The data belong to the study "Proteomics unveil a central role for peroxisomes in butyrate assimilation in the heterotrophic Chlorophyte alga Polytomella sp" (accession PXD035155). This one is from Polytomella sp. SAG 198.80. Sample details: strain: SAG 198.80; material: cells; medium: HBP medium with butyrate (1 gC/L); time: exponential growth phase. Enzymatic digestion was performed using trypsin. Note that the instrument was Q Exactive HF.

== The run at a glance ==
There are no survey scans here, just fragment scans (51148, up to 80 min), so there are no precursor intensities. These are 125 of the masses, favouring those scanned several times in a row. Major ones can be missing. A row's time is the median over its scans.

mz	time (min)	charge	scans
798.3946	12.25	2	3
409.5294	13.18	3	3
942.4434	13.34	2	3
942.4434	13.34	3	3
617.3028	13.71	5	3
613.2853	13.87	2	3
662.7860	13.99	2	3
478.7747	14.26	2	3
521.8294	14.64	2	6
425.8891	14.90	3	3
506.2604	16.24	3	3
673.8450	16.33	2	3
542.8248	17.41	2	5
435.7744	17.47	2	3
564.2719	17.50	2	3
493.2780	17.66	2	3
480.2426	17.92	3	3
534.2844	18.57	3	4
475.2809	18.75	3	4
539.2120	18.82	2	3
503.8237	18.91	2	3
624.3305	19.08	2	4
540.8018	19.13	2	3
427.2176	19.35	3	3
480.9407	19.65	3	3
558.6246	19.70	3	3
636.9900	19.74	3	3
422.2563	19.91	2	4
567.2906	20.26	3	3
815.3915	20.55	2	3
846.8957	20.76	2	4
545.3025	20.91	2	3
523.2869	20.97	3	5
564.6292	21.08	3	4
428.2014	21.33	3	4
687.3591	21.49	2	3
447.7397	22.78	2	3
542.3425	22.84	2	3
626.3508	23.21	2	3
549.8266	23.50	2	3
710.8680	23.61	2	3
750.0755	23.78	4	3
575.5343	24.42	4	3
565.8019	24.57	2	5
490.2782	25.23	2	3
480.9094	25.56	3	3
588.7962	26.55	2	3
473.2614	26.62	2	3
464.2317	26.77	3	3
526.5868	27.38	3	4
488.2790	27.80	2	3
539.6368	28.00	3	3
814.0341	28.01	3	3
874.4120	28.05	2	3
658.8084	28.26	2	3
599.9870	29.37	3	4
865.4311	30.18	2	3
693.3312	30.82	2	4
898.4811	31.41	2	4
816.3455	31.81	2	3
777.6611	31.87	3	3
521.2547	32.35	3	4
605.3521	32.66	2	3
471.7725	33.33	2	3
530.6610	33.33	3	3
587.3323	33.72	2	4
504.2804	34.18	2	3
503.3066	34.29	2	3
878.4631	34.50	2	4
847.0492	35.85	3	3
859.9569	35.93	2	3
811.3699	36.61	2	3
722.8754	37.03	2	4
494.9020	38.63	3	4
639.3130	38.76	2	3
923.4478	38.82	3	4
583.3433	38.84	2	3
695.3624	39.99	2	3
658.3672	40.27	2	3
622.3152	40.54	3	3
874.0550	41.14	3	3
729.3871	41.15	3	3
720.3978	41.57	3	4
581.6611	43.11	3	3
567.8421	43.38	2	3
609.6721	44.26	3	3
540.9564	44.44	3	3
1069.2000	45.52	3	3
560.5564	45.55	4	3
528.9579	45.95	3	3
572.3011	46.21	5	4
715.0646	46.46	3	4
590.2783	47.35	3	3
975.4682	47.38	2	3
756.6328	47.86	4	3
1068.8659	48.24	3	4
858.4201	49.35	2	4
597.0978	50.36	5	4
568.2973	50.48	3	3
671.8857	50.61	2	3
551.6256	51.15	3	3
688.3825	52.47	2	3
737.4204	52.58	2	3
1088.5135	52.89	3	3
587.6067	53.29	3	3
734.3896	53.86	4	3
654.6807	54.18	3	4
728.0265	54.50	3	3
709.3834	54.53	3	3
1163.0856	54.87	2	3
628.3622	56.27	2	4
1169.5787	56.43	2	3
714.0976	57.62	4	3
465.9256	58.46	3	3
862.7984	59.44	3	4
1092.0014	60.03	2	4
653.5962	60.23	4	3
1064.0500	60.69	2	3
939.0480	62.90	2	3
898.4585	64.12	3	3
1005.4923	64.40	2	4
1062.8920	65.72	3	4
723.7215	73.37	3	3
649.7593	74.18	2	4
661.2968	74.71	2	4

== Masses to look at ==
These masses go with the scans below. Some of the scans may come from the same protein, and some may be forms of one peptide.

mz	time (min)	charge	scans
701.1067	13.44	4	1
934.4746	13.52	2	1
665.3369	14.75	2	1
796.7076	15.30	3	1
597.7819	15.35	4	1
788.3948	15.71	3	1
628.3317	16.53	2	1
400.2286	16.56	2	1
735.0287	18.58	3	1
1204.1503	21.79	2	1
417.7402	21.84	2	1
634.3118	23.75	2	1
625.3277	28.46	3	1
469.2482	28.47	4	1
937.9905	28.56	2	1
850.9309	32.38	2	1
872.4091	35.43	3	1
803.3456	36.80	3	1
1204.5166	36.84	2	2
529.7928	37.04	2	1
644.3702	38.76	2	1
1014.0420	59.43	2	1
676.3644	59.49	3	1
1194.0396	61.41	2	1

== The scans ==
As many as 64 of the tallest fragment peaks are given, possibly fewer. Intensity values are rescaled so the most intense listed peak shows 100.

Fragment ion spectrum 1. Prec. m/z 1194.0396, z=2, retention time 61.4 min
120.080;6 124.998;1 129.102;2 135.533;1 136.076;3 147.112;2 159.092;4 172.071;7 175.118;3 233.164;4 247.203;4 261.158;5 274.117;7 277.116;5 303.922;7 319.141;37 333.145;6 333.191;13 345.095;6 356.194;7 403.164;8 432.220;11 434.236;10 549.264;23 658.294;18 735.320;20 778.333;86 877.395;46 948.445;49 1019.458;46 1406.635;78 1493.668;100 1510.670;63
Peak identities:
147.112: y1
333.191: y2
434.236: y3
549.264: y4
778.333: y6
877.395: y7
948.445: y8
1406.635: y12
1493.668: y13
172.071: b2
319.141: b3
432.220: b4
1510.670: b13
129.102: y1-H2O
233.164: int. FL-CO
261.158: int. FL
274.117: int. WS
277.116: int. FE
356.194: int. AAVN
120.080: imm(F)
159.092: imm(W)
Peptide matches:
  GNFLFEWSQMQAAVNDDTWK (99%)
From: PB1 domain-containing protein (PPAR00522_LOCUS13407, A0A7S0V5M7, Polytomella parva)

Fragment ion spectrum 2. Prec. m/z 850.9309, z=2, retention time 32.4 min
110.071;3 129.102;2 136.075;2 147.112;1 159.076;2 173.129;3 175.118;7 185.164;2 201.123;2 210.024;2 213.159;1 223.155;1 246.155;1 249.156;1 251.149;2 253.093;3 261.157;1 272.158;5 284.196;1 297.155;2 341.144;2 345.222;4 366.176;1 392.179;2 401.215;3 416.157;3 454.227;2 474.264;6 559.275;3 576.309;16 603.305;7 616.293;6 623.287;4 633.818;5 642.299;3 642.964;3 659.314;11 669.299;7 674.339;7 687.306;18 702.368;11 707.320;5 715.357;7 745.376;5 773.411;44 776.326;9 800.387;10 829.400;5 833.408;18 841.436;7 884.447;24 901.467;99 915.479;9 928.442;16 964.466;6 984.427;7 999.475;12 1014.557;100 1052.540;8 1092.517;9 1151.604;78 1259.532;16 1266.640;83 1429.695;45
Peak identities:
175.118: y1
246.155: y2
345.222: y3
474.264: y4
603.305: y5
702.368: y6
773.411: y7
901.467: y8
1014.557: y9
1151.604: y10
576.309: y10^2
1266.640: y11
633.818: y11^2
1429.695: y12
715.357: y12^2
159.076: b2
272.158: b3
687.306: b6
800.387: b7
928.442: b8
999.475: b9
884.447: y8-NH3
669.299: b6-H2O
659.314: a6
223.155: int. HL-CO
251.149: int. HL
253.093: int. DH
366.176: int. DHL
392.179: int. LYD
110.071: imm(H)
136.075: imm(Y)
Peptide matches:
  SALYDHLQAVEEVAR (99%)
From: TNase-like domain-containing protein (PPAR00522_LOCUS2987, A0A7S0YB08, Polytomella parva)

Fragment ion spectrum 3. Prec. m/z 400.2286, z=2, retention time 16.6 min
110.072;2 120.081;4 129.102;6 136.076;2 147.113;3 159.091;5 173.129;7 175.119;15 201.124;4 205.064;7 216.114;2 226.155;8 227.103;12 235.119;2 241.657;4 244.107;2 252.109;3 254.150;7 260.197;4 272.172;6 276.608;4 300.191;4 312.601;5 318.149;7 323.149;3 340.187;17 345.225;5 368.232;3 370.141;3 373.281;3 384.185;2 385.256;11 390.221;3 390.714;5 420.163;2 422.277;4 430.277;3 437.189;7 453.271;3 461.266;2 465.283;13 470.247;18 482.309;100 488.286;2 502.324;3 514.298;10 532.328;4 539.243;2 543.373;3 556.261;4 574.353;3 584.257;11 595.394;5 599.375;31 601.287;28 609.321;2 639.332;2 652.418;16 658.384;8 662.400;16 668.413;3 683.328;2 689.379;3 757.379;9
Peak identities:
175.119: y1
385.256: y3
482.309: y4
241.657: y4^2
595.394: y5
652.418: y6
205.064: b2
318.149: b3
368.232: y3-NH3
465.283: y4-NH3
254.150: b3-CH4SO
Peptide matches:
  M(ox)GLPPLR (99%)
From: PB1 domain-containing protein (PPAR00522_LOCUS13407, A0A7S0V5M7, Polytomella parva)

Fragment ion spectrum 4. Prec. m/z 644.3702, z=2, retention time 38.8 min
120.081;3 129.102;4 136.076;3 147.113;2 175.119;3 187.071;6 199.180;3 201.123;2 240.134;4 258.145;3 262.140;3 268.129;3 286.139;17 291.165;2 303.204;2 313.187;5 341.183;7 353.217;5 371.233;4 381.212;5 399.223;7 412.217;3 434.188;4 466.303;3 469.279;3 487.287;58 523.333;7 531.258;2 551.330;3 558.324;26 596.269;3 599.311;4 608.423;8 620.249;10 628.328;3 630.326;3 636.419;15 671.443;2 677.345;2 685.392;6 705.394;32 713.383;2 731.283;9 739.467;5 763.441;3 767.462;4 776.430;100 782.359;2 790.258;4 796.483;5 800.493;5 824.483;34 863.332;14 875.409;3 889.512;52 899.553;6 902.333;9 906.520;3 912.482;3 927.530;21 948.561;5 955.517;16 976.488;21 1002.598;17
Peak identities:
147.113: y1
303.204: y3
487.287: y5
558.324: y6
705.394: y7
776.430: y8
889.512: y9
1002.598: y10
187.071: b2
286.139: b3
399.223: b4
129.102: y1-H2O
469.279: y5-H2O
268.129: b3-H2O
381.212: b4-H2O
258.145: a3
341.183: int. PSGV
120.081: imm(F)
Peptide matches:
  EGVLIAFAPSGVK (99%)
From: TNase-like domain-containing protein (PPAR00522_LOCUS2987, A0A7S0YB08, Polytomella parva)

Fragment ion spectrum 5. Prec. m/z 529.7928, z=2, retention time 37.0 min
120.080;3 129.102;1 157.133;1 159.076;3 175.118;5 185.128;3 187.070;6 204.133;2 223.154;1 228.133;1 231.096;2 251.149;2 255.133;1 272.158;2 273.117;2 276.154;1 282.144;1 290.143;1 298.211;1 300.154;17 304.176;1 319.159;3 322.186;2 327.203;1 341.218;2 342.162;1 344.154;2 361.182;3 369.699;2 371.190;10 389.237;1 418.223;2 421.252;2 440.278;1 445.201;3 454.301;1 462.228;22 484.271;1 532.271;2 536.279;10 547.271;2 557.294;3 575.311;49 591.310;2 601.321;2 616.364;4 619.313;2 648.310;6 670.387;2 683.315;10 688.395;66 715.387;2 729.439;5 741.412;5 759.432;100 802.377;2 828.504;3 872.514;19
Peak identities:
175.118: y1
290.143: y2
361.182: y3
462.228: y4
575.311: y5
688.395: y6
759.432: y7
872.514: y8
187.070: b2
300.154: b3
371.190: b4
484.271: b5
273.117: y2-NH3
344.154: y3-NH3
445.201: y4-NH3
670.387: y6-H2O
282.144: b3-H2O
159.076: a2
272.158: a3
157.133: int. AL-CO
185.128: int. AL
298.211: int. LAL
Peptide matches:
  DALALLTADR (99%)
From: PB1 domain-containing protein (PPAR00522_LOCUS13407, A0A7S0V5M7, Polytomella parva)

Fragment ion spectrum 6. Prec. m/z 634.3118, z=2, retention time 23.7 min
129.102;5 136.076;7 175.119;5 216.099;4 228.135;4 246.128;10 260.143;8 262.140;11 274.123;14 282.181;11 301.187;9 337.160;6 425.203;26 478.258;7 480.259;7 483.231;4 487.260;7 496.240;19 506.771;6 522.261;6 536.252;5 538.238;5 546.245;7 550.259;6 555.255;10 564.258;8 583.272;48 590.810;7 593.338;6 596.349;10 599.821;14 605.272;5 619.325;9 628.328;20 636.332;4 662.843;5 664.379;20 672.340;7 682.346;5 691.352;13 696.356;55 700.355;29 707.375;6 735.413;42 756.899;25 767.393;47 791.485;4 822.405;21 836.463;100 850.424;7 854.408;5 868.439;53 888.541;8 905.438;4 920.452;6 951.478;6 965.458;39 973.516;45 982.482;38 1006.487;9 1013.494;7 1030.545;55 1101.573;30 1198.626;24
Peak identities:
262.140: y2
425.203: y3
496.240: y4
583.272: y5
696.356: y6
767.393: y7
868.439: y8
982.482: y9
1006.487: b10
129.102: y1-H2O
850.424: y8-H2O
965.458: y9-NH3
483.231: y9-NH3^2
136.076: imm(Y)
Peptide matches:
  GDLNTALSAYDK (99%)
From: PB1 domain-containing protein (PPAR00522_LOCUS13407, A0A7S0V5M7, Polytomella parva)

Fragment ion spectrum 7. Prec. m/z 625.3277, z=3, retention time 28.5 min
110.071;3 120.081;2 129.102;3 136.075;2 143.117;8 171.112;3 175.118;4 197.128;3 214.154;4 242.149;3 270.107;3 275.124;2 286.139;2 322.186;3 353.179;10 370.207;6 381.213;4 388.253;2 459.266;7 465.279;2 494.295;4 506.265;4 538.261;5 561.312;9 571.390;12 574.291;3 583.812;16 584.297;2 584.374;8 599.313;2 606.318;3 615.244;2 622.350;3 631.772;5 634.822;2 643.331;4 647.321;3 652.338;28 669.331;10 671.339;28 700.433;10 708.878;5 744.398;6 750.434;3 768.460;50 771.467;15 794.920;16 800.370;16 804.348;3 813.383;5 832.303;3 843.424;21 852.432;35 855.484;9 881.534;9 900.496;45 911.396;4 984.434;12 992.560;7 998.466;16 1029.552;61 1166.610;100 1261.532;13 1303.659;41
Peak identities:
175.118: y1
571.390: y5
700.433: y6
771.467: y7
1029.552: y9
1166.610: y10
583.812: y10^2
1303.659: y11
652.338: y11^2
708.878: y12^2
744.398: y13^2
794.920: y14^2
852.432: y15^2
606.318: y16^3
171.112: b2
286.139: b3
643.331: y11-H2O^2
843.424: y15-H2O^2
143.117: a2
275.124: int. HH
322.186: int. AIH
110.071: imm(H)
Peptide matches:
  GLDTAIHHEEAEGLLLR (99%)
From: PB1 domain-containing protein (PPAR00522_LOCUS13407, A0A7S0V5M7, Polytomella parva)

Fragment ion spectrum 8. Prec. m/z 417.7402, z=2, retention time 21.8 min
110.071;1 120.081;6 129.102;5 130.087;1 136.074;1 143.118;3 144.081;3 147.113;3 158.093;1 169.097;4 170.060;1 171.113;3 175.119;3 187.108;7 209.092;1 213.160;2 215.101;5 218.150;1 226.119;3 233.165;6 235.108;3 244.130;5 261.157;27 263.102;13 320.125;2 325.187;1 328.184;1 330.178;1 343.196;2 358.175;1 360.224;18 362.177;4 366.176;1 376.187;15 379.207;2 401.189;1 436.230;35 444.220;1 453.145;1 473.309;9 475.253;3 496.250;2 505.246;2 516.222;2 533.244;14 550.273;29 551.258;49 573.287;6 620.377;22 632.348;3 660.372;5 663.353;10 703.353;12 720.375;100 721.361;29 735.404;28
Peak identities:
147.113: y1
261.157: y2
360.224: y3
473.309: y4
620.377: y5
735.404: y6
215.101: b2
475.253: b4
129.102: y1-H2O
130.087: y1-NH3
244.130: y2-NH3
343.196: y3-NH3
187.108: a2
376.187: int. DFL
120.081: imm(F)
Peptide matches:
  VDFLVNK (99%)
From: PB1 domain-containing protein (PPAR00522_LOCUS13407, A0A7S0V5M7, Polytomella parva)
Probably co-isolated: IGINGFGR/2 at m/z 417.24, with b2 171.113, y1 175.119, y3 379.207, y4 436.230, y5 550.273, y7 720.375

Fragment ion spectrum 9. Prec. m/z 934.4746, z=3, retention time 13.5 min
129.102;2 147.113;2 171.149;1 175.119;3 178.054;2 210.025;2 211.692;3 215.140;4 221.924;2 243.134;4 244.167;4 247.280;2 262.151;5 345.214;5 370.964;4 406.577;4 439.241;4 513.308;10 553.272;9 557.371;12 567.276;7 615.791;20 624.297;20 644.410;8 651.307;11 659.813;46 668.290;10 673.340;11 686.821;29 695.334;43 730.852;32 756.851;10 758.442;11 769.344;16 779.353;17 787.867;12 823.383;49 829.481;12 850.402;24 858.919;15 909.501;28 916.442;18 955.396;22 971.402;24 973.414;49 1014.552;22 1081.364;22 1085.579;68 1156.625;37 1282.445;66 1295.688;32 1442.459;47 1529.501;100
Peak identities:
147.113: y1
557.371: y5
644.410: y6
758.442: y7
829.481: y8
1014.552: y10
1085.579: y11
1156.625: y12
439.241: b5
673.340: b7
567.276: b12^2
624.297: b13^2
659.813: b14^2
695.334: b15^2
730.852: b16^2
787.867: b17^2
823.383: b18^2
858.919: b19^2
129.102: y1-H2O
615.791: b13-NH3^2
651.307: b14-NH3^2
686.821: b15-NH3^2
779.353: b17-NH3^2
850.402: b19-NH3^2
215.140: int. IT
Peptide matches:
  GPAGRPHSASNTNAAANAAANAANSPITVK (99%)
From: PB1 domain-containing protein (PPAR00522_LOCUS13407, A0A7S0V5M7, Polytomella parva)

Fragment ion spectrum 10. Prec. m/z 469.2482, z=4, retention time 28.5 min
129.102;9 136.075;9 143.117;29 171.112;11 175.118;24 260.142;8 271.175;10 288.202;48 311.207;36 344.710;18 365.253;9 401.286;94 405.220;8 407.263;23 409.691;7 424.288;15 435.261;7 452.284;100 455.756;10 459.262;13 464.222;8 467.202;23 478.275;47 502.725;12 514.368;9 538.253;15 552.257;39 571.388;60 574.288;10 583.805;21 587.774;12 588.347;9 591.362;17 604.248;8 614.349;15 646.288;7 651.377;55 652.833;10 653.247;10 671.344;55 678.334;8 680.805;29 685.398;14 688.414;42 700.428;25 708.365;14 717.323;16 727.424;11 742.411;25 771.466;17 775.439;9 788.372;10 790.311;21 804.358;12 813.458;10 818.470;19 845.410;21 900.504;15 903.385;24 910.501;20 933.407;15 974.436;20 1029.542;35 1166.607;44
Same neutral mass as scan 7, in a different charge state and at about the same time. The peaks in common include scan 7's b2, y1, y5, y6, y7, y9, y10 and y10^2.
Peak identities:
175.118: y1
288.202: y2
401.286: y3
514.368: y4
571.388: y5
700.428: y6
771.466: y7
900.504: y8
1029.542: y9
1166.607: y10
583.805: y10^2
171.112: b2
708.365: b7
845.410: b8
552.257: b10^2
587.774: b11^2
680.805: b13^2
271.175: y2-NH3
143.117: a2
Peptide matches:
  GLDTAIHHEEAEGLLLR (99%)
From: PB1 domain-containing protein (PPAR00522_LOCUS13407, A0A7S0V5M7, Polytomella parva)

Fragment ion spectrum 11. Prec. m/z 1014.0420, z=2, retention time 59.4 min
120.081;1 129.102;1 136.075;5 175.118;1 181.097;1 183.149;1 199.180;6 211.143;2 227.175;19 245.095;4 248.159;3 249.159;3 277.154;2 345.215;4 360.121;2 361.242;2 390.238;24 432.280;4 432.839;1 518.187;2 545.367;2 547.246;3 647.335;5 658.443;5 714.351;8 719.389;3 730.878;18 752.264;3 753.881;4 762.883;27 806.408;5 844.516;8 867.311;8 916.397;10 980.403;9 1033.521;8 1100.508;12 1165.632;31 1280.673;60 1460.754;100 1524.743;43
Peak identities:
248.159: y2
361.242: y3
432.280: y4
545.367: y5
658.443: y6
844.516: y8
1165.632: y11
1280.673: y12
714.351: y13^2
1524.743: y14
762.883: y14^2
227.175: b2
390.238: b3
129.102: y1-H2O
1460.754: y14-CH4SO
730.878: y14-CH4SO^2
753.881: y14-H2O^2
199.180: a2
183.149: int. LP-CO
211.143: int. LP
245.095: int. PM(ox)
249.159: int. IY-CO
277.154: int. IY
360.121: int. PM(ox)N(deam)
518.187: int. PM(ox)N(deam)GT
136.075: imm(Y)
Peptide matches:
  LIYLPM(ox)N(deam)GTYADLLALTK (98%)
From: PB1 domain-containing protein (PPAR00522_LOCUS13407, A0A7S0V5M7, Polytomella parva)

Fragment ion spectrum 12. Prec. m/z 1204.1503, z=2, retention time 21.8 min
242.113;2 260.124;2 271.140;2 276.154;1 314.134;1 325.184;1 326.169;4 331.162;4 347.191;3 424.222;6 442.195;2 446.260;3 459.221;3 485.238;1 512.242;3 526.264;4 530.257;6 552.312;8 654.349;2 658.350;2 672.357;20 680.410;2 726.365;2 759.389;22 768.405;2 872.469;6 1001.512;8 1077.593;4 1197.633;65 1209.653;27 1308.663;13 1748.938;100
Peak identities:
276.154: y2
347.191: y3
446.260: y4
672.357: y6
759.389: y7
872.469: y8
1001.512: y9
1197.633: y11
1748.938: y16
260.124: b3
331.162: b4
459.221: b5
530.257: b6
658.350: b7
1209.653: b12
654.349: y6-H2O
1308.663: y12-NH3
768.405: y14-NH3^2
242.113: b3-H2O
442.195: b5-NH3
512.242: b6-H2O
271.140: int. AAQ
314.134: int. SPE
325.184: int. PVQ
326.169: int. PVE
552.312: int. PVQVQ
Peptide matches:
  STAAQAKPVQVQPVEISPEVAEK at M+1 (99%)
From: PB1 domain-containing protein (PPAR00522_LOCUS13407, A0A7S0V5M7, Polytomella parva)

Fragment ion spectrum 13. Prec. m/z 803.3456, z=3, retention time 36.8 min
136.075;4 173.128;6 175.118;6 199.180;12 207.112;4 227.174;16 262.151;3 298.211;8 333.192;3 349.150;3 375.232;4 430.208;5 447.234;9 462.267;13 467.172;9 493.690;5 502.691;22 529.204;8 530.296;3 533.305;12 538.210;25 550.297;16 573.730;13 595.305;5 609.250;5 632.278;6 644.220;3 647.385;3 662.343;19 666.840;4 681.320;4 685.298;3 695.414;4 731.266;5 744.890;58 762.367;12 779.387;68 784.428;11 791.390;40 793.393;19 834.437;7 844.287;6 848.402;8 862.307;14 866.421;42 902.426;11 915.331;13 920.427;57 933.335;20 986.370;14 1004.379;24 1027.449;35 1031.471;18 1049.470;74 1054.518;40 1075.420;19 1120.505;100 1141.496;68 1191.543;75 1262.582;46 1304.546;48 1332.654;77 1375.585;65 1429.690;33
Peak identities:
175.118: y1
262.151: y2
375.232: y3
462.267: y4
533.305: y5
662.343: y6
791.390: y7
920.427: y8
1049.470: y9
1120.505: y10
1191.543: y11
1262.582: y12
862.307: b9
933.335: b10
1004.379: b11
1075.420: b12
902.426: y8-H2O
1031.471: y9-H2O
644.220: b7-H2O
844.287: b9-H2O
915.331: b10-H2O
986.370: b11-H2O
Peptide matches:
  ESGASDDEAAAAAAAAEEEEASLSR (99%)
From: PB1 domain-containing protein (PPAR00522_LOCUS13407, A0A7S0V5M7, Polytomella parva)

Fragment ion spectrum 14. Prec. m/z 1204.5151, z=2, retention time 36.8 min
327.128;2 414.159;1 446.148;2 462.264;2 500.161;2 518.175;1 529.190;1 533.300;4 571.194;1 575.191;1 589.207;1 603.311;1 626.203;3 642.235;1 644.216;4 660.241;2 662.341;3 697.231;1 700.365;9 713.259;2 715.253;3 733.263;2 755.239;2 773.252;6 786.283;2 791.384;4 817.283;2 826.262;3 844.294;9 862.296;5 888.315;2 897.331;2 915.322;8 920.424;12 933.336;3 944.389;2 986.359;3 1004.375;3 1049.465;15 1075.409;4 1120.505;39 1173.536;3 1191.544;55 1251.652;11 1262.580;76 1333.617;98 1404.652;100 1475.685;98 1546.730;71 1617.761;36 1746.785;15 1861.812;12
Same neutral mass as scan 13, in a different charge state and at about the same time. Recurring here: that scan's y5, y6, y7, y8, y9, y10, y11 and y12.
Peak identities:
462.264: y4
533.300: y5
662.341: y6
791.384: y7
920.424: y8
1049.465: y9
1120.505: y10
1191.544: y11
1262.580: y12
1333.617: y13
1404.652: y14
1475.685: y15
1546.730: y16
1617.761: y17
1746.785: y18
1861.812: y19
862.296: b9
933.336: b10
1004.375: b11
1075.409: b12
1173.536: y11-H2O
327.128: b4-H2O
414.159: b5-H2O
529.190: b6-H2O
644.216: b7-H2O
773.252: b8-H2O
844.294: b9-H2O
915.322: b10-H2O
986.359: b11-H2O
Peptide matches:
  ESGASDDEAAAAAAAAEEEEASLSR (99%)
From: PB1 domain-containing protein (PPAR00522_LOCUS13407, A0A7S0V5M7, Polytomella parva)

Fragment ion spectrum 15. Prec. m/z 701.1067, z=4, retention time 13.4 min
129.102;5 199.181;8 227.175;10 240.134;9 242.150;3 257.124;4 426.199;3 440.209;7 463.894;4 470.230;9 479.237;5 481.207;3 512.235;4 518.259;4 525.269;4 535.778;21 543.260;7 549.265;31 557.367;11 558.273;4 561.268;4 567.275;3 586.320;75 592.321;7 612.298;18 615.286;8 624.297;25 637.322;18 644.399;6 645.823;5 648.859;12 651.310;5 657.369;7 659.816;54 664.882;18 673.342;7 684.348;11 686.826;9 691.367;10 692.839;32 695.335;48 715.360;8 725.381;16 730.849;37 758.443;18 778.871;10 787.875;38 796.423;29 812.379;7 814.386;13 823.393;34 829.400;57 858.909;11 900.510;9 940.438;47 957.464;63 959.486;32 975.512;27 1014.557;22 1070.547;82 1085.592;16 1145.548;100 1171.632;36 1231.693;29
Same neutral mass as scan 9, at another charge and at about the same time. Shared peaks include that scan's b17^2, b18^2, b19^2, y5, y6, y7, y10 and y11.
Peak identities:
557.367: y5
644.399: y6
758.443: y7
900.510: y9
1014.557: y10
1085.592: y11
567.275: b12^2
624.297: b13^2
659.816: b14^2
440.209: b14^3
695.335: b15^2
463.894: b15^3
730.849: b16^2
787.875: b17^2
823.393: b18^2
549.265: b18^3
858.909: b19^2
129.102: y1-H2O
814.386: b9-NH3
558.273: b12-H2O^2
615.286: b13-H2O^2
651.310: b14-NH3^2
686.826: b15-NH3^2
778.871: b17-H2O^2
257.124: int. NAA
Peptide matches:
  GPAGRPHSASNTNAAANAAANAANSPITVK (90%)
From: PB1 domain-containing protein (PPAR00522_LOCUS13407, A0A7S0V5M7, Polytomella parva)

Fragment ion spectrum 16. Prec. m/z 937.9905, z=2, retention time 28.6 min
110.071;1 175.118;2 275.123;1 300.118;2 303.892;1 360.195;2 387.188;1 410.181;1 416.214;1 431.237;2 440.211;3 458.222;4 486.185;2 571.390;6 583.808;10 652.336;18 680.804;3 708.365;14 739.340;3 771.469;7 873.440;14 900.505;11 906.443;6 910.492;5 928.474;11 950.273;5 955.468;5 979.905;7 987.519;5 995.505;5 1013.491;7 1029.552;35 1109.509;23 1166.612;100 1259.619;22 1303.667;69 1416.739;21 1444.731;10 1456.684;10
Peak identities:
175.118: y1
571.390: y5
771.469: y7
900.505: y8
1029.552: y9
1166.612: y10
583.808: y10^2
1303.667: y11
652.336: y11^2
1416.739: y12
387.188: b4
458.222: b5
708.365: b7
680.804: b13^2
440.211: b5-H2O
928.474: precursor-H2O^2
275.123: int. HH
110.071: imm(H)
Peptide matches:
  GLDTAIHHEEAEGLLLR at M+1 (99%)
From: PB1 domain-containing protein (PPAR00522_LOCUS13407, A0A7S0V5M7, Polytomella parva)

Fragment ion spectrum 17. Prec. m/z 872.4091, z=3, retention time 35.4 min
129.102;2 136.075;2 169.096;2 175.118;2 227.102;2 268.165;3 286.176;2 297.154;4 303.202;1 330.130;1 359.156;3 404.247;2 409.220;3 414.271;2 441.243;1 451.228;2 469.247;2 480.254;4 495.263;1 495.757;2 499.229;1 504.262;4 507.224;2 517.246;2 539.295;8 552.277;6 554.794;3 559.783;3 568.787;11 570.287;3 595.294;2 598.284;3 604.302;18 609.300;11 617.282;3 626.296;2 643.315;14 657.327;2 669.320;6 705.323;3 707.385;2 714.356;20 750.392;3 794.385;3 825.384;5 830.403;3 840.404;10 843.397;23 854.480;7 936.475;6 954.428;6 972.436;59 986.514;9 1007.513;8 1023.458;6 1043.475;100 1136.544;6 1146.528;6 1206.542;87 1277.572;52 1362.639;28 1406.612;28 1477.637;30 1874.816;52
Peak identities:
175.118: y1
409.220: y3
480.254: y4
643.315: y5
714.356: y6
843.397: y7
972.436: y8
1043.475: y9
1206.542: y10
1277.572: y11
1406.612: y12
1477.637: y13
499.229: b5
626.296: y5-NH3
825.384: y7-H2O
954.428: y8-H2O
169.096: int. PA
297.154: int. PAQ
330.130: int. AEE
598.284: int. PATQAE
136.075: imm(Y)
Peptide matches:
  AMPAQGGKPATQAEAYAEEAYAFSR (99%)
From: TNase-like domain-containing protein (PPAR00522_LOCUS2987, A0A7S0YB08, Polytomella parva)

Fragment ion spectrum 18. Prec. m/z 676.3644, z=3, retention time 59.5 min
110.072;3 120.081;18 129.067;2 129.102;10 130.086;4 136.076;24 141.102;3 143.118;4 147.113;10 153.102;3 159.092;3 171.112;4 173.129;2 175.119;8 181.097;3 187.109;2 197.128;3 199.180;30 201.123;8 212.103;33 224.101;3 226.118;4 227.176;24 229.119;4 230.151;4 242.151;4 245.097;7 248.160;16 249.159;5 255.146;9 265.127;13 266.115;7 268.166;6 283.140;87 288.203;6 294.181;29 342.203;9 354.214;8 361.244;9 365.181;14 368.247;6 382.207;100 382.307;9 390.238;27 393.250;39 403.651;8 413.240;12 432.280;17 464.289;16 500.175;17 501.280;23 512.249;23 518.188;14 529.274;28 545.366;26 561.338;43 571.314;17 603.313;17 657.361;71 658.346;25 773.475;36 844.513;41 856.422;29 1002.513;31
The same neutral mass as scan 11, in a different charge state and at about the same time. Shared peaks include that scan's b2, b3, y2, y3, y4, y5 and y8.
Peak identities:
147.113: y1
248.160: y2
361.244: y3
432.280: y4
545.366: y5
773.475: y7
844.513: y8
227.176: b2
390.238: b3
129.102: y1-H2O
130.086: y1-NH3
230.151: y2-H2O
199.180: a2
342.203: int. DLL
413.240: int. ADLL
518.188: int. PM(ox)N(deam)GT
136.076: imm(Y)
Peptide matches:
  LIYLPM(ox)N(deam)GTYADLLALTK (85%)
From: PB1 domain-containing protein (PPAR00522_LOCUS13407, A0A7S0V5M7, Polytomella parva)

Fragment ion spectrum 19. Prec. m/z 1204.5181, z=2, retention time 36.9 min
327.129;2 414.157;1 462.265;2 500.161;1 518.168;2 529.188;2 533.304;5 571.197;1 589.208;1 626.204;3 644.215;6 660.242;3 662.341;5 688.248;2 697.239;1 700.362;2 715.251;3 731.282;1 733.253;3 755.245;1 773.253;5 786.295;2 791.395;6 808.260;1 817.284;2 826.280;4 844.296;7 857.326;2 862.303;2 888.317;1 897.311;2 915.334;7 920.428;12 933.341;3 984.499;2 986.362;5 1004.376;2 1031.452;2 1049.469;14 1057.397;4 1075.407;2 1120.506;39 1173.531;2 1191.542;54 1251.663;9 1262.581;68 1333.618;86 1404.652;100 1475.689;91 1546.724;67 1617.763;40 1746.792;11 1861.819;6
The same precursor as scan 14 and at about the same time. Recurring here: that scan's y12, y13, y14, y15, y16, y17, y18 and y19.
Peak identities:
462.265: y4
533.304: y5
662.341: y6
920.428: y8
1049.469: y9
1120.506: y10
1191.542: y11
1262.581: y12
1333.618: y13
1404.652: y14
1475.689: y15
1546.724: y16
1617.763: y17
1746.792: y18
1861.819: y19
862.303: b9
933.341: b10
1004.376: b11
1075.407: b12
1031.452: y9-H2O
1173.531: y11-H2O
327.129: b4-H2O
414.157: b5-H2O
529.188: b6-H2O
644.215: b7-H2O
773.253: b8-H2O
844.296: b9-H2O
915.334: b10-H2O
986.362: b11-H2O
1057.397: b12-H2O
Peptide matches:
  ESGASDDEAAAAAAAAEEEEASLSR (99%)
From: PB1 domain-containing protein (PPAR00522_LOCUS13407, A0A7S0V5M7, Polytomella parva)

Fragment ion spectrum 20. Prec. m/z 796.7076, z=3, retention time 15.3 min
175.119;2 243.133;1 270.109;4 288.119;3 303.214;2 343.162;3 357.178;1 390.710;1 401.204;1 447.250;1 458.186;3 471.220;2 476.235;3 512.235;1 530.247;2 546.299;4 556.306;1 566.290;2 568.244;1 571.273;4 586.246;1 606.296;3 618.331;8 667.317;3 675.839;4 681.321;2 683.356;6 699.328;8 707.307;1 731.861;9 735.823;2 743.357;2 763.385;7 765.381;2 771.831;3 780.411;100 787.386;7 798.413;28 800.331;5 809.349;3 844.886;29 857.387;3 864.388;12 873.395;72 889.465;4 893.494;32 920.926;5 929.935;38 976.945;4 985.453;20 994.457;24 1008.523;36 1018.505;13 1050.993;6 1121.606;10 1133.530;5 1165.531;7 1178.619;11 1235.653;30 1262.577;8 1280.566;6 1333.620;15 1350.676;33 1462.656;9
Peak identities:
476.235: y4
889.465: y7
1018.505: y8
1133.530: y9
1262.577: y10
1333.620: y11
667.317: y11^2
1462.656: y12
844.886: y14^2
873.395: y15^2
929.935: y16^2
994.457: y17^2
1050.993: y18^2
288.119: b3
401.204: b4
530.247: b5
864.388: y15-H2O^2
920.926: y16-H2O^2
985.453: y17-H2O^2
270.109: b3-H2O
512.235: b5-H2O
243.133: int. EI
Peptide matches:
  ASEIELGPEEAEDERKEAEEK (99%)
From: PB1 domain-containing protein (PPAR00522_LOCUS13407, A0A7S0V5M7, Polytomella parva)

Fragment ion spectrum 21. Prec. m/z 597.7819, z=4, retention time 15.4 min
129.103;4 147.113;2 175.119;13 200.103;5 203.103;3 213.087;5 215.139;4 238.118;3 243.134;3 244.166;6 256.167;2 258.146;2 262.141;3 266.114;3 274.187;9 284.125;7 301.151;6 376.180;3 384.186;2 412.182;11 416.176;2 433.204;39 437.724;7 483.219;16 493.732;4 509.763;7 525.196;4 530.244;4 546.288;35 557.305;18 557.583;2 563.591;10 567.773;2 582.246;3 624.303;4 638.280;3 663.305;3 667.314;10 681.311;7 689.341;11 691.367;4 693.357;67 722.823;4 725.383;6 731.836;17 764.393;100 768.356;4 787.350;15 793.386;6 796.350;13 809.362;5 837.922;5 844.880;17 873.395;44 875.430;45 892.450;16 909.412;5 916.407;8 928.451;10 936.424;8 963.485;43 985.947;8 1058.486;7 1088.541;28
Same neutral mass as scan 20, in a different charge state and at about the same time. Recurring here: that scan's b5, y11^2, y14^2 and y15^2.
Peak identities:
147.113: y1
203.103: y3^2
509.763: y8^2
667.314: y11^2
731.836: y12^2
796.350: y13^2
844.880: y14^2
563.591: y14^3
873.395: y15^2
663.305: y17^3
530.244: b5
129.103: y1-H2O
258.146: y2-H2O
722.823: y12-H2O^2
787.350: y13-H2O^2
985.947: y17-NH3^2
266.114: int. GPE-H2O
284.125: int. GPE
Peptide matches:
  ASEIELGPEEAEDERKEAEEK (99%)
From: PB1 domain-containing protein (PPAR00522_LOCUS13407, A0A7S0V5M7, Polytomella parva)
Probably co-isolated: ETAQAFIGNDK/2 at m/z 597.29, with y2 262.141, y3 376.180, y4 433.204, y5 546.288, y6 693.357, y7 764.393, y8 892.450, y9 963.485

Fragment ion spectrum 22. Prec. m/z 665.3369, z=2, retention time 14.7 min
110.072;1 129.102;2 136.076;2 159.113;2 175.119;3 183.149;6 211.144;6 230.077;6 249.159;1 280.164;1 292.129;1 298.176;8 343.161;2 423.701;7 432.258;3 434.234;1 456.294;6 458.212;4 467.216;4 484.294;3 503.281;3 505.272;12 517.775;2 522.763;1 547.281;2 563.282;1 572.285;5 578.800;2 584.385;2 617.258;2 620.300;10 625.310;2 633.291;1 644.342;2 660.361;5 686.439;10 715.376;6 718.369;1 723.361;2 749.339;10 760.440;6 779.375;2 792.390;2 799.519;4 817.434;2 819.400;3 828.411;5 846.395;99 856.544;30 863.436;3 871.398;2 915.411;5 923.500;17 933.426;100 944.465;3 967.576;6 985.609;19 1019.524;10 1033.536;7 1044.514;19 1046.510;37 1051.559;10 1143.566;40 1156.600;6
Peak identities:
175.119: y1
434.234: y4
505.272: y5
620.300: y6
749.339: y7
846.395: y8
423.701: y8^2
933.426: y9
467.216: y9^2
1046.510: y10
1143.566: y11
572.285: y11^2
915.411: y9-H2O
458.212: y9-H2O^2
563.282: y11-H2O^2
159.113: a2
183.149: int. PL-CO
211.144: int. PL
280.164: int. PLS-H2O
298.176: int. PLS
Peptide matches:
  SVPLSPEDASATR (99%)
From: TNase-like domain-containing protein (PPAR00522_LOCUS2987, A0A7S0YB08, Polytomella parva)

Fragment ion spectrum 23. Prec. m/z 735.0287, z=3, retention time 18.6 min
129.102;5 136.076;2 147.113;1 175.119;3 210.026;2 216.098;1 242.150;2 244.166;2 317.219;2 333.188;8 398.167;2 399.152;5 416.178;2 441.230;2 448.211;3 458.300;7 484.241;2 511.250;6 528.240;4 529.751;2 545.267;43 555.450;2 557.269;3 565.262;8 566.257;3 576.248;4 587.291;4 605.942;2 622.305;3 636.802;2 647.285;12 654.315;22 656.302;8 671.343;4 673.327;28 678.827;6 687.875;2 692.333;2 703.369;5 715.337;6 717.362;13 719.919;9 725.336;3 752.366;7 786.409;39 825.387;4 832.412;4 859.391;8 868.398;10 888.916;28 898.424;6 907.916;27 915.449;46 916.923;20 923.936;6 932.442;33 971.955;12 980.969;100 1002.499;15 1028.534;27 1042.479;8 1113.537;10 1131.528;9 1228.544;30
Peak identities:
175.119: y1
333.188: y3
448.211: y4
545.267: y5
673.327: y6
915.449: y8
1028.534: y9
216.098: b2
416.178: b4
528.240: y5-NH3
656.302: y6-NH3
898.424: y8-NH3
398.167: b4-H2O
399.152: b4-NH3
511.250: b5-H2O
Peptide matches:
  QSEAIKEC(cam)SAALEIQPDSAR (99%)
From: PB1 domain-containing protein (PPAR00522_LOCUS13407, A0A7S0V5M7, Polytomella parva)

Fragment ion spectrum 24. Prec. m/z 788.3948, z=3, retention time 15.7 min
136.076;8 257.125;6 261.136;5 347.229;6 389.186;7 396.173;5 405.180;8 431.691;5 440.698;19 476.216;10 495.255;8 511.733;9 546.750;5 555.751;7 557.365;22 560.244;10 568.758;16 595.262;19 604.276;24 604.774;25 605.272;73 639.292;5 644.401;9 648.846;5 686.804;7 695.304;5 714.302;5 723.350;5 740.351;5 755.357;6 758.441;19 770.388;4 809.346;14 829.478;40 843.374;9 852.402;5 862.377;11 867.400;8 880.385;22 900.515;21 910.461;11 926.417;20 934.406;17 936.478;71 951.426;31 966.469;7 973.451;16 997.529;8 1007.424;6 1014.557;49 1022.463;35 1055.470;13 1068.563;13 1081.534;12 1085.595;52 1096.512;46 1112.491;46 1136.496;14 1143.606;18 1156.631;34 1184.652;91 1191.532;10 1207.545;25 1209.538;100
Relative to scan 15, this peptide measures about 438.24 Da lighter. Recurring here: that scan's y5, y6, y7, y9, y10 and y11. Shifted by that mass, divided by the ion's charge: that scan's b13^2 to 405.180 (b8^2 here), b14^2 to 440.698 (b9^2 here), b15^2 to 476.216 (b10^2 here), b16^2 to 511.733 (b11^2 here), b17^2 to 568.758 (b12^2 here).
Peak identities:
347.229: y3
557.365: y5
644.401: y6
758.441: y7
829.478: y8
900.515: y9
1014.557: y10
1085.595: y11
1156.631: y12
695.304: b7
809.346: b8
405.180: b8^2
880.385: b9
440.698: b9^2
951.426: b10
476.216: b10^2
1022.463: b11
511.733: b11^2
1136.496: b12
568.758: b12^2
1207.545: b13
604.276: b13^2
997.529: y10-NH3
1068.563: y11-NH3
396.173: b8-H2O^2
862.377: b9-H2O
431.691: b9-H2O^2
934.406: b10-NH3
560.244: b12-NH3^2
257.125: int. NAA
604.774: b13^2 13C
Peptide matches:
  PHSASNTNAAANAAANAANSPITVK (99%)
From: PB1 domain-containing protein (PPAR00522_LOCUS13407, A0A7S0V5M7, Polytomella parva)

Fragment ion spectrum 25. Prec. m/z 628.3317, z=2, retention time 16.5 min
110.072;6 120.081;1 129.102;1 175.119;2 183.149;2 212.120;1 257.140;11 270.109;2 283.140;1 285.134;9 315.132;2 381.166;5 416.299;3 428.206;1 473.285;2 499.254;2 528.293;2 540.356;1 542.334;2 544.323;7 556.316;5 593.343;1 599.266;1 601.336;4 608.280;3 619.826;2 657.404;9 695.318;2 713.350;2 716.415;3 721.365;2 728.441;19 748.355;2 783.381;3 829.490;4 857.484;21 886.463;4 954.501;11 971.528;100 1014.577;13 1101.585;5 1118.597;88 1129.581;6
Peak identities:
175.119: y1
473.285: y4
544.323: y5
657.404: y6
728.441: y7
857.484: y8
971.528: y9
1118.597: y10
285.134: b2
783.381: b7
954.501: y9-NH3
381.166: b3-H2O
695.318: b6-NH3
257.140: a2
315.132: int. NEA
110.072: imm(H)
120.081: imm(F)
Peptide matches:
  HFNEALALNAR (99%)
From: PB1 domain-containing protein (PPAR00522_LOCUS13407, A0A7S0V5M7, Polytomella parva)

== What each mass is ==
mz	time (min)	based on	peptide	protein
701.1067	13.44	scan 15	GPAGRPHSASNTNAAANAAANAANSPITVK	PB1 domain-containing protein (A0A7S0V5M7)
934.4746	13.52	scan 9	GPAGRPHSASNTNAAANAAANAANSPITVK	PB1 domain-containing protein (A0A7S0V5M7)
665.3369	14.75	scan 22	SVPLSPEDASATR	TNase-like domain-containing protein (A0A7S0YB08)
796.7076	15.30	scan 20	ASEIELGPEEAEDERKEAEEK	PB1 domain-containing protein (A0A7S0V5M7)
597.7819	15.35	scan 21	ASEIELGPEEAEDERKEAEEK	PB1 domain-containing protein (A0A7S0V5M7)
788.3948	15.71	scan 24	PHSASNTNAAANAAANAANSPITVK	PB1 domain-containing protein (A0A7S0V5M7)
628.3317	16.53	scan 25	HFNEALALNAR	PB1 domain-containing protein (A0A7S0V5M7)
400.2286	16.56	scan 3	M(ox)GLPPLR	PB1 domain-containing protein (A0A7S0V5M7)
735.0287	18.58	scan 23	QSEAIKEC(cam)SAALEIQPDSAR	PB1 domain-containing protein (A0A7S0V5M7)
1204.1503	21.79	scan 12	STAAQAKPVQVQPVEISPEVAEK at M+1	PB1 domain-containing protein (A0A7S0V5M7)
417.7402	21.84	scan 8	VDFLVNK	PB1 domain-containing protein (A0A7S0V5M7)
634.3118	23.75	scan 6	GDLNTALSAYDK	PB1 domain-containing protein (A0A7S0V5M7)
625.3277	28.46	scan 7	GLDTAIHHEEAEGLLLR	PB1 domain-containing protein (A0A7S0V5M7)
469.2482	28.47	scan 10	GLDTAIHHEEAEGLLLR	PB1 domain-containing protein (A0A7S0V5M7)
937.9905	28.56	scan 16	GLDTAIHHEEAEGLLLR at M+1	PB1 domain-containing protein (A0A7S0V5M7)
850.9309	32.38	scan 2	SALYDHLQAVEEVAR	TNase-like domain-containing protein (A0A7S0YB08)
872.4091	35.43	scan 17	AMPAQGGKPATQAEAYAEEAYAFSR	TNase-like domain-containing protein (A0A7S0YB08)
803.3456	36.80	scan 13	ESGASDDEAAAAAAAAEEEEASLSR	PB1 domain-containing protein (A0A7S0V5M7)
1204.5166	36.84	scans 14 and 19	ESGASDDEAAAAAAAAEEEEASLSR	PB1 domain-containing protein (A0A7S0V5M7)
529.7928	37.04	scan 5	DALALLTADR	PB1 domain-containing protein (A0A7S0V5M7)
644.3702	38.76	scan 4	EGVLIAFAPSGVK	TNase-like domain-containing protein (A0A7S0YB08)
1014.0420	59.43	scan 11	LIYLPM(ox)N(deam)GTYADLLALTK	PB1 domain-containing protein (A0A7S0V5M7)
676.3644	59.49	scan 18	LIYLPM(ox)N(deam)GTYADLLALTK	PB1 domain-containing protein (A0A7S0V5M7)
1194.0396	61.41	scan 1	GNFLFEWSQMQAAVNDDTWK	PB1 domain-containing protein (A0A7S0V5M7)

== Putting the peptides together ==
- Scans 1, 3, 5, 6, 7, 8, 9, 10, 11, 12, 13, 14, 15, 16, 18, 19, 20, 21, 23, 24 and 25: 14 peptides of PB1 domain-containing protein (PPAR00522_LOCUS13407, A0A7S0V5M7, Polytomella parva). These scans cover residues 7-29, 44-55, 68-74, 84-103, 163-192, 201-218, 273-279, 350-366, 421-431, 494-503, 538-562, 569-588 and 618-638 of its 686 residues.
- Scans 2, 4, 17 and 22: 4 peptides of TNase-like domain-containing protein (PPAR00522_LOCUS2987, A0A7S0YB08, Polytomella parva). These scans cover residues 115-127, 191-205, 266-278 and 283-307 of its 424 residues.